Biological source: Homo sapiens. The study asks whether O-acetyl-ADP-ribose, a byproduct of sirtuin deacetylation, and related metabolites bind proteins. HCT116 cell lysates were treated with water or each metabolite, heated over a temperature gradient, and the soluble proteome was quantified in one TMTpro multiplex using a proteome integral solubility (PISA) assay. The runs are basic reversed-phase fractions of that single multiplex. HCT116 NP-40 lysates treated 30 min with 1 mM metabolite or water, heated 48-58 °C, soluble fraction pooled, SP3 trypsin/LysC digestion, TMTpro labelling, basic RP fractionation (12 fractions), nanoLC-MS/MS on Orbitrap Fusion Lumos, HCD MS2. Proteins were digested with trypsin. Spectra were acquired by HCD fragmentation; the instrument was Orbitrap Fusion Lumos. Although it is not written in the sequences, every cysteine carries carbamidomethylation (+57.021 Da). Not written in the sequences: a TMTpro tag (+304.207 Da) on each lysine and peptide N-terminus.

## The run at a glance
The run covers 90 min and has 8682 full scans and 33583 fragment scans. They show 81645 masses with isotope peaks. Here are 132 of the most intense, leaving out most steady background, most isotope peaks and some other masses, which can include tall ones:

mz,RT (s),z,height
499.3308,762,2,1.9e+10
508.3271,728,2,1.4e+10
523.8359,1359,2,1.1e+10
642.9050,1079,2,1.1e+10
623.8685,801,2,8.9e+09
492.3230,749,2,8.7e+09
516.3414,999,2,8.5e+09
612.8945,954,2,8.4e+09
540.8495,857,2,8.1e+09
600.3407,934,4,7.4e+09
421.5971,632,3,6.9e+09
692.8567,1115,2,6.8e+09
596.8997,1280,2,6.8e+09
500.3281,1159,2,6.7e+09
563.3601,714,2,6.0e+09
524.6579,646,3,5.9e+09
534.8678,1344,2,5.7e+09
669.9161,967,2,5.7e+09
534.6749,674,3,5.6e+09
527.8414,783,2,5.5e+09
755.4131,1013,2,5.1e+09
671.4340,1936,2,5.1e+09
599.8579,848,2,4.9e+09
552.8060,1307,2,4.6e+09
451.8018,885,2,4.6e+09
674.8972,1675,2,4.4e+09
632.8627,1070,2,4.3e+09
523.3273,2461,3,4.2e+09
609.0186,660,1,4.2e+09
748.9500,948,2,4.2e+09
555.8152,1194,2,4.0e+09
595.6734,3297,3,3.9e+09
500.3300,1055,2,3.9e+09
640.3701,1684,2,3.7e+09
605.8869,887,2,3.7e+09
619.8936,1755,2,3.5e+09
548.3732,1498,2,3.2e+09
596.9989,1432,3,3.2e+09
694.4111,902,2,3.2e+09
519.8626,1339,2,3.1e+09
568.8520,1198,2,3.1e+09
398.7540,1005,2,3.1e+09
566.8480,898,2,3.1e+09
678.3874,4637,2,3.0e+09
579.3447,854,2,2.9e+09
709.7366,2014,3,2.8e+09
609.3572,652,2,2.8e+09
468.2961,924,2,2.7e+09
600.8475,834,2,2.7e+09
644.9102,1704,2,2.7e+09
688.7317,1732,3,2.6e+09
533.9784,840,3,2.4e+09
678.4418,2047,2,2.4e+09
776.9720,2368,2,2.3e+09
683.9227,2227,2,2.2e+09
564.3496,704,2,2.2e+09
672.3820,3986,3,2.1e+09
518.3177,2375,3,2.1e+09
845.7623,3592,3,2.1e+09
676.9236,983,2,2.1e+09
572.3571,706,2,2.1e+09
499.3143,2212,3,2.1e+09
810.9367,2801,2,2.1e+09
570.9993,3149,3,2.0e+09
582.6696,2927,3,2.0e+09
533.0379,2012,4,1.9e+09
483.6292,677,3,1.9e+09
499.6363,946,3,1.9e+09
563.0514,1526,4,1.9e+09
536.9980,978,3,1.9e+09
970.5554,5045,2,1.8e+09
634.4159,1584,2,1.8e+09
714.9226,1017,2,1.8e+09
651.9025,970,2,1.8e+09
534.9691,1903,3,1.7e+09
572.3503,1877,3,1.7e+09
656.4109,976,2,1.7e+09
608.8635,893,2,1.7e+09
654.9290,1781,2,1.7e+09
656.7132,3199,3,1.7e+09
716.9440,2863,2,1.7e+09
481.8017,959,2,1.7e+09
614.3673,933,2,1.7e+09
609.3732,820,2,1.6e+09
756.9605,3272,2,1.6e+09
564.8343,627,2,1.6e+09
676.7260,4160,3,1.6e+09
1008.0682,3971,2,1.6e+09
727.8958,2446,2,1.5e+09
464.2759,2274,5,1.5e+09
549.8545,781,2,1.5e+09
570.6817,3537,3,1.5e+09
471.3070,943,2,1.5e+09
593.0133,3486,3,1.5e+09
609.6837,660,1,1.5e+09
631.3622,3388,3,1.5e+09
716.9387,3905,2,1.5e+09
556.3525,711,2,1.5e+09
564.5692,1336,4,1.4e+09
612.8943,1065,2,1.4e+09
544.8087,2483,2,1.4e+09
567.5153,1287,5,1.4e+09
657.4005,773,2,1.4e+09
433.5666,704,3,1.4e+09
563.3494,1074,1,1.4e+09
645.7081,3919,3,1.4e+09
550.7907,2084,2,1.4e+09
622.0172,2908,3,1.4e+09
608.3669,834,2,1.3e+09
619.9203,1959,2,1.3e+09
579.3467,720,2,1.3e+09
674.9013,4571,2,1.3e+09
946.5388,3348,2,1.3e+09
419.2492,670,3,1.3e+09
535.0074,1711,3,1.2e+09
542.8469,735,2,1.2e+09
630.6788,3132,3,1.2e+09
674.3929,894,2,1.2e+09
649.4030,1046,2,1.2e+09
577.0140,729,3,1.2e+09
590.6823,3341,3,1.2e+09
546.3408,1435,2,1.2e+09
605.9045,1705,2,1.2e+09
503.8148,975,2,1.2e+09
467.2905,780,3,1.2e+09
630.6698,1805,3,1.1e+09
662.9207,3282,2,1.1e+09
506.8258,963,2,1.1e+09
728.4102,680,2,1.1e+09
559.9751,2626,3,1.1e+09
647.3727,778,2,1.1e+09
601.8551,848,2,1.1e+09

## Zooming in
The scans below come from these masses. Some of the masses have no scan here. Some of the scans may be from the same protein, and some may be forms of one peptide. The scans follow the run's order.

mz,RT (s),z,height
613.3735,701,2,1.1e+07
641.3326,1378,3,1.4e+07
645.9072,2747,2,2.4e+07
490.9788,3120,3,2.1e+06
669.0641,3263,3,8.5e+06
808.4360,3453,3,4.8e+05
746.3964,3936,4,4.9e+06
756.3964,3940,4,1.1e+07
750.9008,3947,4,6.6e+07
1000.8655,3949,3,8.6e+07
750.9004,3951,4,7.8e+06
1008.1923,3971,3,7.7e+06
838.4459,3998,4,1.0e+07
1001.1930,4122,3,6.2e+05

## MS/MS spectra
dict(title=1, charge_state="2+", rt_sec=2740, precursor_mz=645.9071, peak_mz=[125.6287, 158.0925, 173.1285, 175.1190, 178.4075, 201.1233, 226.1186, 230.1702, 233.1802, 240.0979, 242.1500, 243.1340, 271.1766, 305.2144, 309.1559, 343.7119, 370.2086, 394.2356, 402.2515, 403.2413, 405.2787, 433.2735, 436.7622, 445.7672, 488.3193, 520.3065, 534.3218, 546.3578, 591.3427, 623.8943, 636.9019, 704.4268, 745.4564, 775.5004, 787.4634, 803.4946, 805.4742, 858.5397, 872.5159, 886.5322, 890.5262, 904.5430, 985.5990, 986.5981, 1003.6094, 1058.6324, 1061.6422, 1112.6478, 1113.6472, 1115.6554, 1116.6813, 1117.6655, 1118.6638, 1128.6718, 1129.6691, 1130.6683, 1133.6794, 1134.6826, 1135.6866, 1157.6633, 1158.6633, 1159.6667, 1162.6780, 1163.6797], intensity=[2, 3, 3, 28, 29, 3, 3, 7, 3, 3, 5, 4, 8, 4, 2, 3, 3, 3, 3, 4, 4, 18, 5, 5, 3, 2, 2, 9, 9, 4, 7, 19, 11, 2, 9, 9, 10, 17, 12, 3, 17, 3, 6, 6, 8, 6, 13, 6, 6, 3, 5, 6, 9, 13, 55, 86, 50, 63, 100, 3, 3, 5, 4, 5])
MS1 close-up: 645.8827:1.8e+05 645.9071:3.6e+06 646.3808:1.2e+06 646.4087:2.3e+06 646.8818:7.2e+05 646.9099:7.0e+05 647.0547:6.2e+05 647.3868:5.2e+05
Annotation: 175.12 [y1+ +R], 488.32 [y4+ +SIL], 745.46 [y7+ +TGV], 858.54 [y8+ +I], 433.27 [b1+ +Q], 546.36 [b2+ +I], 704.43 [b4+ +TG], 803.49 [b5+ +V], 890.53 [b6+ +S], 1003.61 [b7+ +I], 158.09 [y1-NH3+], 271.18 [y2-NH3+], 872.52 [b6-H2O+], 985.60 [b7-H2O+], 405.28 [a1+], 775.50 [a5+], 636.90 [precursor-H2O++], 305.21 [tag ion], 986.60 [b7-H2O+ isotope]
Peptide candidates:
1) QITGVSILR, 99%
Protein: Uridine-cytidine kinase-like 1 (UCKL1, Q9NWZ5)

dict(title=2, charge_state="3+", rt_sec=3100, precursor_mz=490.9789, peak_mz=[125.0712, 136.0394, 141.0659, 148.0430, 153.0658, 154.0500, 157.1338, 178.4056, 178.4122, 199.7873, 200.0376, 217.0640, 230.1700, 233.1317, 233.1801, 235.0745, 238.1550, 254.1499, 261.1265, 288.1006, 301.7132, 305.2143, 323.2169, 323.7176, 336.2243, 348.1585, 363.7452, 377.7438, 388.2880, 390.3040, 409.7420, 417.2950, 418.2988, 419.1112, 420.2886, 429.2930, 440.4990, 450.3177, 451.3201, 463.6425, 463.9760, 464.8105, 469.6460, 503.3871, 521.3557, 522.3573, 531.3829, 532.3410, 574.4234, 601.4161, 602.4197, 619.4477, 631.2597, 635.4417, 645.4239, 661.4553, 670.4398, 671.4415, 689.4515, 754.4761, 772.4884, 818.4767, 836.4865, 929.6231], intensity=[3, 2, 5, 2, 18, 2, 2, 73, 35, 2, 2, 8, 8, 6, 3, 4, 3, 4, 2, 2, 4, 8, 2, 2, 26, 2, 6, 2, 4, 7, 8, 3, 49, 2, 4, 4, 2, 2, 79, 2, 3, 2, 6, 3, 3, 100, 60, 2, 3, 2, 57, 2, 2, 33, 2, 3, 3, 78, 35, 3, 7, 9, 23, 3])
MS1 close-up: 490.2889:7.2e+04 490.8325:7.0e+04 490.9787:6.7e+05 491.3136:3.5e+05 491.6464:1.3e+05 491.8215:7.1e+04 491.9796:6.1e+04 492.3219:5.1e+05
Annotation: 451.32 [y1+ +K], 522.36 [y2+ +A], 635.44 [y3+ +L], 418.30 [b1+ +L], 531.38 [b2+ +L], 602.42 [b3+ +A], 689.45 [b4+ +S], 836.49 [b5+ +M[Oxidation]], 671.44 [b4-H2O+], 772.49 [b5-CH4SO+], 818.48 [b5-H2O+], 390.30 [a1+], 503.39 [a2+], 574.42 [a3+], 661.46 [a4+], 469.65 [precursor-CH4SO+++], 217.06 [internal SM[Oxidation]-H2O], 233.13 [internal M[Oxidation]L-CO], 235.07 [internal SM[Oxidation]], 261.13 [internal M[Oxidation]L], 348.16 [internal SM[Oxidation]L], 305.21 [tag ion]
Peptide candidates:
1) LLASM[Oxidation]LAK, 99%
Protein: Phosphoribosyl pyrophosphate synthase-associated protein 1 (PRPSAP1, Q14558)

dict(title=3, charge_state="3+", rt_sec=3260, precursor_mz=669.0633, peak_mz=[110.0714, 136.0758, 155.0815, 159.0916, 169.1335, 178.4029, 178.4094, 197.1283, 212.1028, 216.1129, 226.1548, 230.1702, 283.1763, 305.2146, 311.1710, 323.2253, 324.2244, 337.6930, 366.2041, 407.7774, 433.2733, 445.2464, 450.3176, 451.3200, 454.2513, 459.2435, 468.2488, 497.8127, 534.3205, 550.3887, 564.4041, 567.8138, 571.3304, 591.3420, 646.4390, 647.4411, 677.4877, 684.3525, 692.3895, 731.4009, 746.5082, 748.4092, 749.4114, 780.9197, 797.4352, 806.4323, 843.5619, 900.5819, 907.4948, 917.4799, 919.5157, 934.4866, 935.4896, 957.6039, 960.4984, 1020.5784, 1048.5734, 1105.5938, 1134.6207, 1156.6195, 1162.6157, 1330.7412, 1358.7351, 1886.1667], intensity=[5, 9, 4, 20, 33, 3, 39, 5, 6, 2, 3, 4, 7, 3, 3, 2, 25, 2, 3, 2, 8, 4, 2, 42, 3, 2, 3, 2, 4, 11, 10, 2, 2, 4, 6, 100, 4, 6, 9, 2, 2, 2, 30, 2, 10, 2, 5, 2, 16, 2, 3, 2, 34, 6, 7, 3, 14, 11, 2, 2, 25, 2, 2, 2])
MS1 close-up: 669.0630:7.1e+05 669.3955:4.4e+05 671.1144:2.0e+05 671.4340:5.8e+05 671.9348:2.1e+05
Annotation: 451.32 [y1+ +K], 550.39 [y2+ +V], 647.44 [y3+ +P], 324.22 [y3++], 746.51 [y4+ +V], 843.56 [y5+ +P], 900.58 [y6+ +G], 957.60 [y7+ +G], 433.27 [b1+ +Q], 534.32 [b2+ +T], 591.34 [b3+ +G], 692.39 [b4+ +T], 749.41 [b5+ +G], 935.49 [b6+ +W], 1048.57 [b7+ +I], 1105.59 [b8+ +G], 1162.62 [b9+ +G], 1358.74 [b11+ +PV], 731.40 [b5-H2O+], 917.48 [b6-H2O+], 907.49 [a6+], 1020.58 [a7+], 1134.62 [a9+], 1330.74 [a11+], 155.08 [internal GP], 169.13 [internal PV-CO], 197.13 [internal PV], 212.10 [internal GGP], 311.17 [internal GGPV], 159.09 [imm W], 305.21 [tag ion]
Peptide candidates:
1) QTGTGWIGGPVPVK, 99%
Protein: Trinucleotide repeat-containing gene 6C protein (TNRC6C, Q9HCJ0)

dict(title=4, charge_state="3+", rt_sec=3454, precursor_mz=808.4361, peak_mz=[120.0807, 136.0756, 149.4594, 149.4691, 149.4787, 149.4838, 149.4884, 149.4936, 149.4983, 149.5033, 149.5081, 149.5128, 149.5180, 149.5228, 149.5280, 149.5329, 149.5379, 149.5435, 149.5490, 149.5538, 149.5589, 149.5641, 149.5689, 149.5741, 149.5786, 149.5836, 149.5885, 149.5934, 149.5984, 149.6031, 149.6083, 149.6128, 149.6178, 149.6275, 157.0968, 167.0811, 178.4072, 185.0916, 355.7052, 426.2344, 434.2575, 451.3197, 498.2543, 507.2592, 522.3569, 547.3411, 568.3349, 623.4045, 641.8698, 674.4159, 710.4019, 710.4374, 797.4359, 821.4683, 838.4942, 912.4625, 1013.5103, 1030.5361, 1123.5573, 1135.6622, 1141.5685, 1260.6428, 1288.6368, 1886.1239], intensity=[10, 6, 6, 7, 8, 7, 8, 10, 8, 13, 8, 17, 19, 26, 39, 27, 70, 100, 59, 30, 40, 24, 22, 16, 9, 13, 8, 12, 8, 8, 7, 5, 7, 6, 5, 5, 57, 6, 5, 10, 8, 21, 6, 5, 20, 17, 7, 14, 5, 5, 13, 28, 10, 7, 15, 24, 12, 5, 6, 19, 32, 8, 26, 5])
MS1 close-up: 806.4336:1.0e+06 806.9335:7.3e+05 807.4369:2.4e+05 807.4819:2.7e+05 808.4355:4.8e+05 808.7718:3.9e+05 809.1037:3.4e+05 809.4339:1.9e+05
Annotation: 451.32 [y1+ +K], 522.36 [y2+ +A], 623.40 [y3+ +T], 710.44 [y4+ +S], 838.49 [y5+ +Q], 1135.66 [y8+ +PSL], 568.33 [y8++], 641.87 [y9++ +F], 434.26 [b1+ +E], 547.34 [b2+ +I], 710.40 [b3+ +Y], 797.44 [b4+ +S], 912.46 [b5+ +D], 1013.51 [b6+ +T], 1141.57 [b7+ +Q], 1288.64 [b8+ +F], 821.47 [y5-NH3+], 1123.56 [b7-H2O+], 1260.64 [a8+], 426.23 [internal PSLQ], 120.08 [imm F], 136.08 [imm Y]
Peptide candidates:
1) EIYSDTQFPSLQSTAK, 99%
Protein: Protein CDV3 homolog (CDV3, Q9UKY7)

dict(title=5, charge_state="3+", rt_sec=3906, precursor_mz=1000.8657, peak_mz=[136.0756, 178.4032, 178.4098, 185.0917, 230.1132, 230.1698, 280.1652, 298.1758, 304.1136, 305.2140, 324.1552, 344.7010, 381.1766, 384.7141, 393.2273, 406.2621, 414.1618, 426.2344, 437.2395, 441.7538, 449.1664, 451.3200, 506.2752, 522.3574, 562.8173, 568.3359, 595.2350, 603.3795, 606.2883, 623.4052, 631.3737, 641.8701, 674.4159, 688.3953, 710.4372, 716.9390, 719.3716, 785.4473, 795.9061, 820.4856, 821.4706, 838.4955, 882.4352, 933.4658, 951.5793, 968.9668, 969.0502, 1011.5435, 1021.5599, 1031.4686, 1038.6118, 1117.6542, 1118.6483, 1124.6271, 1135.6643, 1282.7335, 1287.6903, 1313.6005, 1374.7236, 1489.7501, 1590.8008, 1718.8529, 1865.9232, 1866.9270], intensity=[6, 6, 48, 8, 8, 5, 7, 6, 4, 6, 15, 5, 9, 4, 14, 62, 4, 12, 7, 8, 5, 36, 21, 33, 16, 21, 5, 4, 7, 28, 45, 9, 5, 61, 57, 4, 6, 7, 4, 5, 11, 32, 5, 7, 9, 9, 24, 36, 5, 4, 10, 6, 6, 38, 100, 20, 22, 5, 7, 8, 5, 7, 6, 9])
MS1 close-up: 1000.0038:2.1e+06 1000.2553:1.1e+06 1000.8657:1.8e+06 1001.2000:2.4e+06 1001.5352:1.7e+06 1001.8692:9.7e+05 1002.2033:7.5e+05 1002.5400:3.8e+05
Relative to scan 4, this peptide measures about 577.29 Da heavier. Shared peaks include scan 4's y1+, y2+, y3+, y4+, y5+, y8+, y8++ and y9++. Shifted by that mass: scan 4's b1+ to 1011.54 (b7+ here), b2+ to 1124.63 (b8+ here), b3+ to 1287.69 (b9+ here), b4+ to 1374.72 (b10+ here), b5+ to 1489.75 (b11+ here).
Annotation: 451.32 [y1+ +K], 522.36 [y2+ +A], 623.41 [y3+ +T], 710.44 [y4+ +S], 838.50 [y5+ +Q], 951.58 [y6+ +L], 1038.61 [y7+ +S], 1135.66 [y8+ +P], 568.34 [y8++], 1282.73 [y9+ +F], 641.87 [y9++], 406.26 [b1+ +T], 631.37 [b3+ +PQ], 688.40 [b4+ +G], 785.45 [b5+ +P], 1011.54 [b7+ +PE], 1124.63 [b8+ +I], 1287.69 [b9+ +Y], 1374.72 [b10+ +S], 1489.75 [b11+ +D], 1590.80 [b12+ +T], 1718.85 [b13+ +Q], 1865.92 [b14+ +F], 820.49 [y5-H2O+], 821.47 [y5-NH3+], 1117.65 [y8-H2O+], 1118.65 [y8-NH3+], 603.38 [a3+], 185.09 [internal PS], 230.11 [internal TQ], 280.17 [internal PSL-H2O], 298.18 [internal PSL], 304.11 [internal SDT], 324.16 [internal PPE], 381.18 [internal GPPE], 426.23 [internal PSLQ], 437.24 [internal PPEI], 606.29 [internal PQGPPE], 136.08 [imm Y], 305.21 [tag ion], 1866.93 [b14+ isotope]
Peptide candidates:
1) TPQGPPEIYSDTQFPSLQSTAK, 99%
Protein: Protein CDV3 homolog (CDV3, Q9UKY7)

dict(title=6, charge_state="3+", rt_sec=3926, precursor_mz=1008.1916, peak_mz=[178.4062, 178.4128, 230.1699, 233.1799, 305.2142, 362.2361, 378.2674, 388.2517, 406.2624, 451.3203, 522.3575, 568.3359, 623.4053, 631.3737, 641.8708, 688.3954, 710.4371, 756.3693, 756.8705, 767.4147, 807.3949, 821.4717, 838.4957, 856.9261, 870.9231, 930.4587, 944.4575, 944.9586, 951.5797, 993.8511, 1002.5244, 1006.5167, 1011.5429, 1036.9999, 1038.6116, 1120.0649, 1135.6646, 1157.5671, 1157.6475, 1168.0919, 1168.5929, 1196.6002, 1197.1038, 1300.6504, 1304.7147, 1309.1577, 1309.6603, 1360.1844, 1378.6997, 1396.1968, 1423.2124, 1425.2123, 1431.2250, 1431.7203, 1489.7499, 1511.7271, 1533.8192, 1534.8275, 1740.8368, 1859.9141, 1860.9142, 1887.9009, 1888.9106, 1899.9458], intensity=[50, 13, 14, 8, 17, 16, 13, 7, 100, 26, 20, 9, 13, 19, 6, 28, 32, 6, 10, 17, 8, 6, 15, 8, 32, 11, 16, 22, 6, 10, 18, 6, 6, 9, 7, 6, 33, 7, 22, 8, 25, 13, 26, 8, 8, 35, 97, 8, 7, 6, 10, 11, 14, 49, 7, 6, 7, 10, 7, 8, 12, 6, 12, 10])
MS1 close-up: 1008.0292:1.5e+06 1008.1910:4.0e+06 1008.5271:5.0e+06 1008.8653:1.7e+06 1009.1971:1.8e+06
Annotation: no ion series assigned
Peptide candidates: unknown

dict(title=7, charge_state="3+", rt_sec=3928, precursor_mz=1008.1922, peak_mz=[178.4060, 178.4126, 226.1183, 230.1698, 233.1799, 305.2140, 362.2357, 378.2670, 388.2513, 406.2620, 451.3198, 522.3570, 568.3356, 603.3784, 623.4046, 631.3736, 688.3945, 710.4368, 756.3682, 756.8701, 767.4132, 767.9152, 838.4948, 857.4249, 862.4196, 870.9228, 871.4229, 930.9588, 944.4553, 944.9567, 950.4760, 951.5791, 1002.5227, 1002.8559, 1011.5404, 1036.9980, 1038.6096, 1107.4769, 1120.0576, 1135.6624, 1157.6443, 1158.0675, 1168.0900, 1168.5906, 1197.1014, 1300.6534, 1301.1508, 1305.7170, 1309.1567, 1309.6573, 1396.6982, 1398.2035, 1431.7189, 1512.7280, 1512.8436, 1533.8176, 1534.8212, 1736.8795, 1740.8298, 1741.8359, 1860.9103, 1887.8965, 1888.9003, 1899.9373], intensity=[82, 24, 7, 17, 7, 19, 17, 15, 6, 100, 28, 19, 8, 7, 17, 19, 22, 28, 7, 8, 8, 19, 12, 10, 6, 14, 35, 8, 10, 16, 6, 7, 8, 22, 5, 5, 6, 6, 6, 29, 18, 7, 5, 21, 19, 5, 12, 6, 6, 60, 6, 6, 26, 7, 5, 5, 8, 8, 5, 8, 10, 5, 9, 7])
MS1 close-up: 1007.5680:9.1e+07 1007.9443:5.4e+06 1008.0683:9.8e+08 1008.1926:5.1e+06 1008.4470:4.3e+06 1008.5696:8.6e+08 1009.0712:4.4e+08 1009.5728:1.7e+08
Annotation: no ion series assigned
Peptide candidates: none found

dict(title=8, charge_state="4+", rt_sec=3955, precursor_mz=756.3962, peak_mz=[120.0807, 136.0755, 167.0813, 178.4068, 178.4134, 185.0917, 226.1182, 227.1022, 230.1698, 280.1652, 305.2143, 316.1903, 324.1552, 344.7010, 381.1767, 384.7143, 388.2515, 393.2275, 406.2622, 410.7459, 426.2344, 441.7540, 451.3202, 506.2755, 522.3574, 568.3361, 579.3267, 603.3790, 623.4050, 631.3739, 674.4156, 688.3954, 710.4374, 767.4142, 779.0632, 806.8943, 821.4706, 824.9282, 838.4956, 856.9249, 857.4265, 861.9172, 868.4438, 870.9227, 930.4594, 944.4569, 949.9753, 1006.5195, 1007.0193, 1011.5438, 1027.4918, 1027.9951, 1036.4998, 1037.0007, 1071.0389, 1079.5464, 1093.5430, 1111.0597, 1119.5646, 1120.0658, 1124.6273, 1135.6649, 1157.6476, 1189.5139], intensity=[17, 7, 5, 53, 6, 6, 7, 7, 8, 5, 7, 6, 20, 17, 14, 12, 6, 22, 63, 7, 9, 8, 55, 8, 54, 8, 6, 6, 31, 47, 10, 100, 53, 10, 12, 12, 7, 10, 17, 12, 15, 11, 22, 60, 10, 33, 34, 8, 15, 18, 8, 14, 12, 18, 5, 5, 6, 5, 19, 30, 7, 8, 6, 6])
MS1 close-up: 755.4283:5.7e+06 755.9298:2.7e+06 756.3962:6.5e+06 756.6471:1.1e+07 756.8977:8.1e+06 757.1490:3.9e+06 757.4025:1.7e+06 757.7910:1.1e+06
Relative to scan 5, this peptide measures about 21.98 Da heavier. Shared peaks include scan 5's b8+, y1+, y2+, y3+, y4+, y5+, y8+ and y8++.
Annotation: 451.32 [y1+ +K], 522.36 [y2+ +A], 623.41 [y3+ +T], 710.44 [y4+ +S], 838.50 [y5+ +Q], 1135.66 [y8+ +PSL], 568.34 [y8++], 824.93 [y12++], 868.44 [y13++ +S], 949.98 [y14++ +Y], 1006.52 [y15++ +I], 1071.04 [y16++ +E], 1119.56 [y17++ +P], 406.26 [b1+ +T], 631.37 [b3+ +PQ], 688.40 [b4+ +G], 1011.54 [b7+ +PPE], 1124.63 [b8+ +I], 821.47 [y5-NH3+], 410.75 [y5-H2O++], 1111.06 [y17-NH3++], 603.38 [a3+], 167.08 [internal PS-H2O], 185.09 [internal PS], 226.12 [internal PQ], 227.10 [internal PE], 324.16 [internal PPE], 381.18 [internal GPPE], 426.23 [internal PSLQ], 120.08 [imm F], 136.08 [imm Y], 305.21 [tag ion], 1007.02 [y15++ isotope], 1120.07 [y17++ isotope]
Peptide candidates:
1) TPQGPPEIYSDTQFPSLQSTAK and a sodium ion in place of a proton (+21.982 Da), position not fixed by the fragments, 90%
Protein: Protein CDV3 homolog (CDV3, Q9UKY7)

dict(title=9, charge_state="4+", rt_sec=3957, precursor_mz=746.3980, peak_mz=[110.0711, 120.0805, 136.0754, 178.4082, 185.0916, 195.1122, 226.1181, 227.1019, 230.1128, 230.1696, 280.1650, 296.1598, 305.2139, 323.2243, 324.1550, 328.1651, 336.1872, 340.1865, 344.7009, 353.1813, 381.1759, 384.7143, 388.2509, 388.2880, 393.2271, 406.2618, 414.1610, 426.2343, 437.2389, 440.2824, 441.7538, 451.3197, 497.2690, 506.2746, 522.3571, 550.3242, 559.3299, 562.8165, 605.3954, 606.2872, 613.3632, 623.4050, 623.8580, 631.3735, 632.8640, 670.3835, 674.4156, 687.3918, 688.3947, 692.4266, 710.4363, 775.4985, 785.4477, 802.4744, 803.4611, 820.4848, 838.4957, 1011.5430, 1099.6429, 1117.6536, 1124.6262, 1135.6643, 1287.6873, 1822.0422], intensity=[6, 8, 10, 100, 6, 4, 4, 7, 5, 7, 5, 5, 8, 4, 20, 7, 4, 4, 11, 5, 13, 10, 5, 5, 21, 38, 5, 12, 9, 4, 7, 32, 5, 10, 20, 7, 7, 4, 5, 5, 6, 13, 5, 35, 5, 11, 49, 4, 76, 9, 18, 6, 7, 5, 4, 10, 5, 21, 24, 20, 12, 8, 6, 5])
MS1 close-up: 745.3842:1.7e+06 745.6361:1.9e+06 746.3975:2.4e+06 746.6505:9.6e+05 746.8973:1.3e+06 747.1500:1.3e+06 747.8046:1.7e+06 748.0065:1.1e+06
Annotation: no ion series assigned
Peptide candidates: no peptide assigned

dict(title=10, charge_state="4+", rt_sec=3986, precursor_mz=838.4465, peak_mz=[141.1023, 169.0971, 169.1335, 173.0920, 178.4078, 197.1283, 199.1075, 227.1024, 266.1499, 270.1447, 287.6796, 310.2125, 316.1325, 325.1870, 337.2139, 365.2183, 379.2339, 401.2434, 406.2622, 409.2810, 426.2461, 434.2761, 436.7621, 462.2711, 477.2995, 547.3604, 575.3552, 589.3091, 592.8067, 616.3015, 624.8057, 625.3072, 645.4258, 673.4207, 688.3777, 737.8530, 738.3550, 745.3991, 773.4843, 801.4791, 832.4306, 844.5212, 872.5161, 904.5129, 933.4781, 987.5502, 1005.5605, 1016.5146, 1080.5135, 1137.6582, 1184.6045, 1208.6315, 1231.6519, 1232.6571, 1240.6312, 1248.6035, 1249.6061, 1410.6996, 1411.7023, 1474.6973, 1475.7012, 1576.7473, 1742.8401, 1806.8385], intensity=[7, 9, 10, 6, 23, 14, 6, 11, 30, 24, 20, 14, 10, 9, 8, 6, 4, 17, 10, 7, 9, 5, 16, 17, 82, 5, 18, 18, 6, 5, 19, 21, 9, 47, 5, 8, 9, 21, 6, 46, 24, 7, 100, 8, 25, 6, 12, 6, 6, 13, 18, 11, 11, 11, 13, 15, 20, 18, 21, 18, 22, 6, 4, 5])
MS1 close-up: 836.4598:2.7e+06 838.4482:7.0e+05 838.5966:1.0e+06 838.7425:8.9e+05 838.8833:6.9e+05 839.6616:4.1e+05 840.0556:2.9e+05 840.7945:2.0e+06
Annotation: 173.09 [y2+ +PG], 270.14 [y3+ +P], 426.25 [y4+ +R], 589.31 [y5+ +Y], 688.38 [y6+ +V], 745.40 [y7+ +G], 832.43 [y8+ +S], 933.48 [y9+ +T], 1080.51 [y10+ +M[Oxidation]], 1248.60 [y12+ +PA], 624.81 [y12++], 1474.70 [y14+ +PE], 737.85 [y14++], 406.26 [b1+ +T], 477.30 [b2+ +A], 673.42 [b4+ +PV], 801.48 [b5+ +Q], 872.52 [b6+ +A], 1137.66 [b9+ +PPA], 1016.51 [y10-CH4SO+], 1184.60 [y12-CH4SO+], 592.81 [y12-CH4SO++], 1410.70 [y14-CH4SO+], 645.43 [a4+], 773.48 [a5+], 844.52 [a6+], 141.10 [internal AP-CO], 169.10 [internal AP], 169.13 [internal PV-CO], 197.13 [internal PV], 199.11 [internal TP], 227.10 [internal PE], 266.15 [internal APP], 310.21 [internal PVI], 316.13 [internal PAM[Oxidation]], 325.19 [internal PVQ], 365.22 [internal PAPV], 409.28 [internal PVIV], 462.27 [internal PPAPV], 575.36 [internal PPAPVI], 625.31 [y12++ isotope], 738.36 [y14++ isotope], 1249.61 [y12+ isotope], 1411.70 [y14-CH4SO+ isotope], 1475.70 [y14+ isotope]
Peptide candidates:
1) TAPVQAPPAPVIVTETPEPAM[Oxidation]TSGVYRPPG, 99%
Protein: Protein CDV3 homolog (CDV3, Q9UKY7)

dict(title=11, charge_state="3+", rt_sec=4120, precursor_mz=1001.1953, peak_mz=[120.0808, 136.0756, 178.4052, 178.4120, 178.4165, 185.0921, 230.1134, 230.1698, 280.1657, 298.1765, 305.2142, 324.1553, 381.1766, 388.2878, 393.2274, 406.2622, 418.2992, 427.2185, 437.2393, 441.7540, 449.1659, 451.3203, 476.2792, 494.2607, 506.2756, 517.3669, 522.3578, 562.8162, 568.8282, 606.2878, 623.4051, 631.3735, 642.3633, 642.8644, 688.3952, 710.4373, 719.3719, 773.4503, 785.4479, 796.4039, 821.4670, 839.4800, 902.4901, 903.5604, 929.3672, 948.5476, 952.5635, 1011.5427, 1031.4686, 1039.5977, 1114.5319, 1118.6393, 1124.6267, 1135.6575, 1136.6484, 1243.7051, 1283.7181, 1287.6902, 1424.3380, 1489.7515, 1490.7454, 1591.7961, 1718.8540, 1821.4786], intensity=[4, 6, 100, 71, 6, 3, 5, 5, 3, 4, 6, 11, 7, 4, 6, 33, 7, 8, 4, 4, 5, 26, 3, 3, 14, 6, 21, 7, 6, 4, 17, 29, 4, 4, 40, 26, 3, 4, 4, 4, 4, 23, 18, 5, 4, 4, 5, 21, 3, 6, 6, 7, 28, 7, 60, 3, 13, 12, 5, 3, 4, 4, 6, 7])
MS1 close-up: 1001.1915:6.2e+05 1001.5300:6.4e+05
Relative to scan 5, the neutral mass is about 0.99 Da heavier. Recurring here: scan 5's b8+, b9+, b11+, b13+, y1+, y2+, y3+ and y4+. Shifted by that mass, divided by the ion's charge: scan 5's y5+ to 839.48, y6+ to 952.56, y7+ to 1039.60, y8+ to 1136.65, y8++ to 568.83.
Annotation: 451.32 [y1+ +K], 522.36 [y2+ +A], 623.41 [y3+ +T], 710.44 [y4+ +S], 839.48 [y5+ +Q[Deamidated]], 952.56 [y6+ +L], 1039.60 [y7+ +S], 1136.65 [y8+ +P], 568.83 [y8++], 1283.72 [y9+ +F], 642.36 [y9++], 406.26 [b1+ +T], 631.37 [b3+ +PQ], 688.40 [b4+ +G], 785.45 [b5+ +P], 1011.54 [b7+ +PE], 1124.63 [b8+ +I], 1287.69 [b9+ +Y], 1489.75 [b11+ +SD], 1718.85 [b13+ +TQ], 821.47 [y5-H2O+], 1118.64 [y8-H2O+], 185.09 [internal PS], 230.11 [internal TQ], 280.17 [internal PSL-H2O], 298.18 [internal PSL], 324.16 [internal PPE], 381.18 [internal GPPE], 427.22 [internal PSLQ[Deamidated]], 437.24 [internal PPEI], 606.29 [internal PQGPPE], 120.08 [imm F], 136.08 [imm Y], 305.21 [tag ion], 642.86 [y9++ isotope], 1490.75 [b11+ isotope]
Peptide candidates:
1) TPQGPPEIYSDTQFPSLQ[Deamidated]STAK, 99%
Protein: Protein CDV3 homolog (CDV3, Q9UKY7)

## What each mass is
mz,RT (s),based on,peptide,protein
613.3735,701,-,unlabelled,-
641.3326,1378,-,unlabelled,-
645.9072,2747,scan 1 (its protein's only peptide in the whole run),QITGVSILR,UCKL1 (rests on one peptide)
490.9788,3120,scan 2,LLASM[Oxidation]LAK,PRPSAP1
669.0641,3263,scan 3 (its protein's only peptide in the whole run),QTGTGWIGGPVPVK,TNRC6C (rests on one peptide)
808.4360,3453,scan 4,EIYSDTQFPSLQSTAK,CDV3
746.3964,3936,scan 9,unlabelled,-
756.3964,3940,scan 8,"TPQGPPEIYSDTQFPSLQSTAK and a sodium ion in place of a proton (+21.982 Da), position not fixed by the fragments",CDV3
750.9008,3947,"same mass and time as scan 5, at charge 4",TPQGPPEIYSDTQFPSLQSTAK,CDV3
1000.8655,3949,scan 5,TPQGPPEIYSDTQFPSLQSTAK,CDV3
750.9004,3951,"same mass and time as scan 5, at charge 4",TPQGPPEIYSDTQFPSLQSTAK,CDV3
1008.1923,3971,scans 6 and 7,unlabelled,-
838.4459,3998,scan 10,TAPVQAPPAPVIVTETPEPAM[Oxidation]TSGVYRPPG,CDV3
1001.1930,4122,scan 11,TPQGPPEIYSDTQFPSLQ[Deamidated]STAK,CDV3

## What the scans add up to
- Scans 4, 5, 8, 10 and 11: 3 peptides of Protein CDV3 homolog (CDV3, Q9UKY7). These scans cover residues 144-173 and 182-203 of its 258 residues.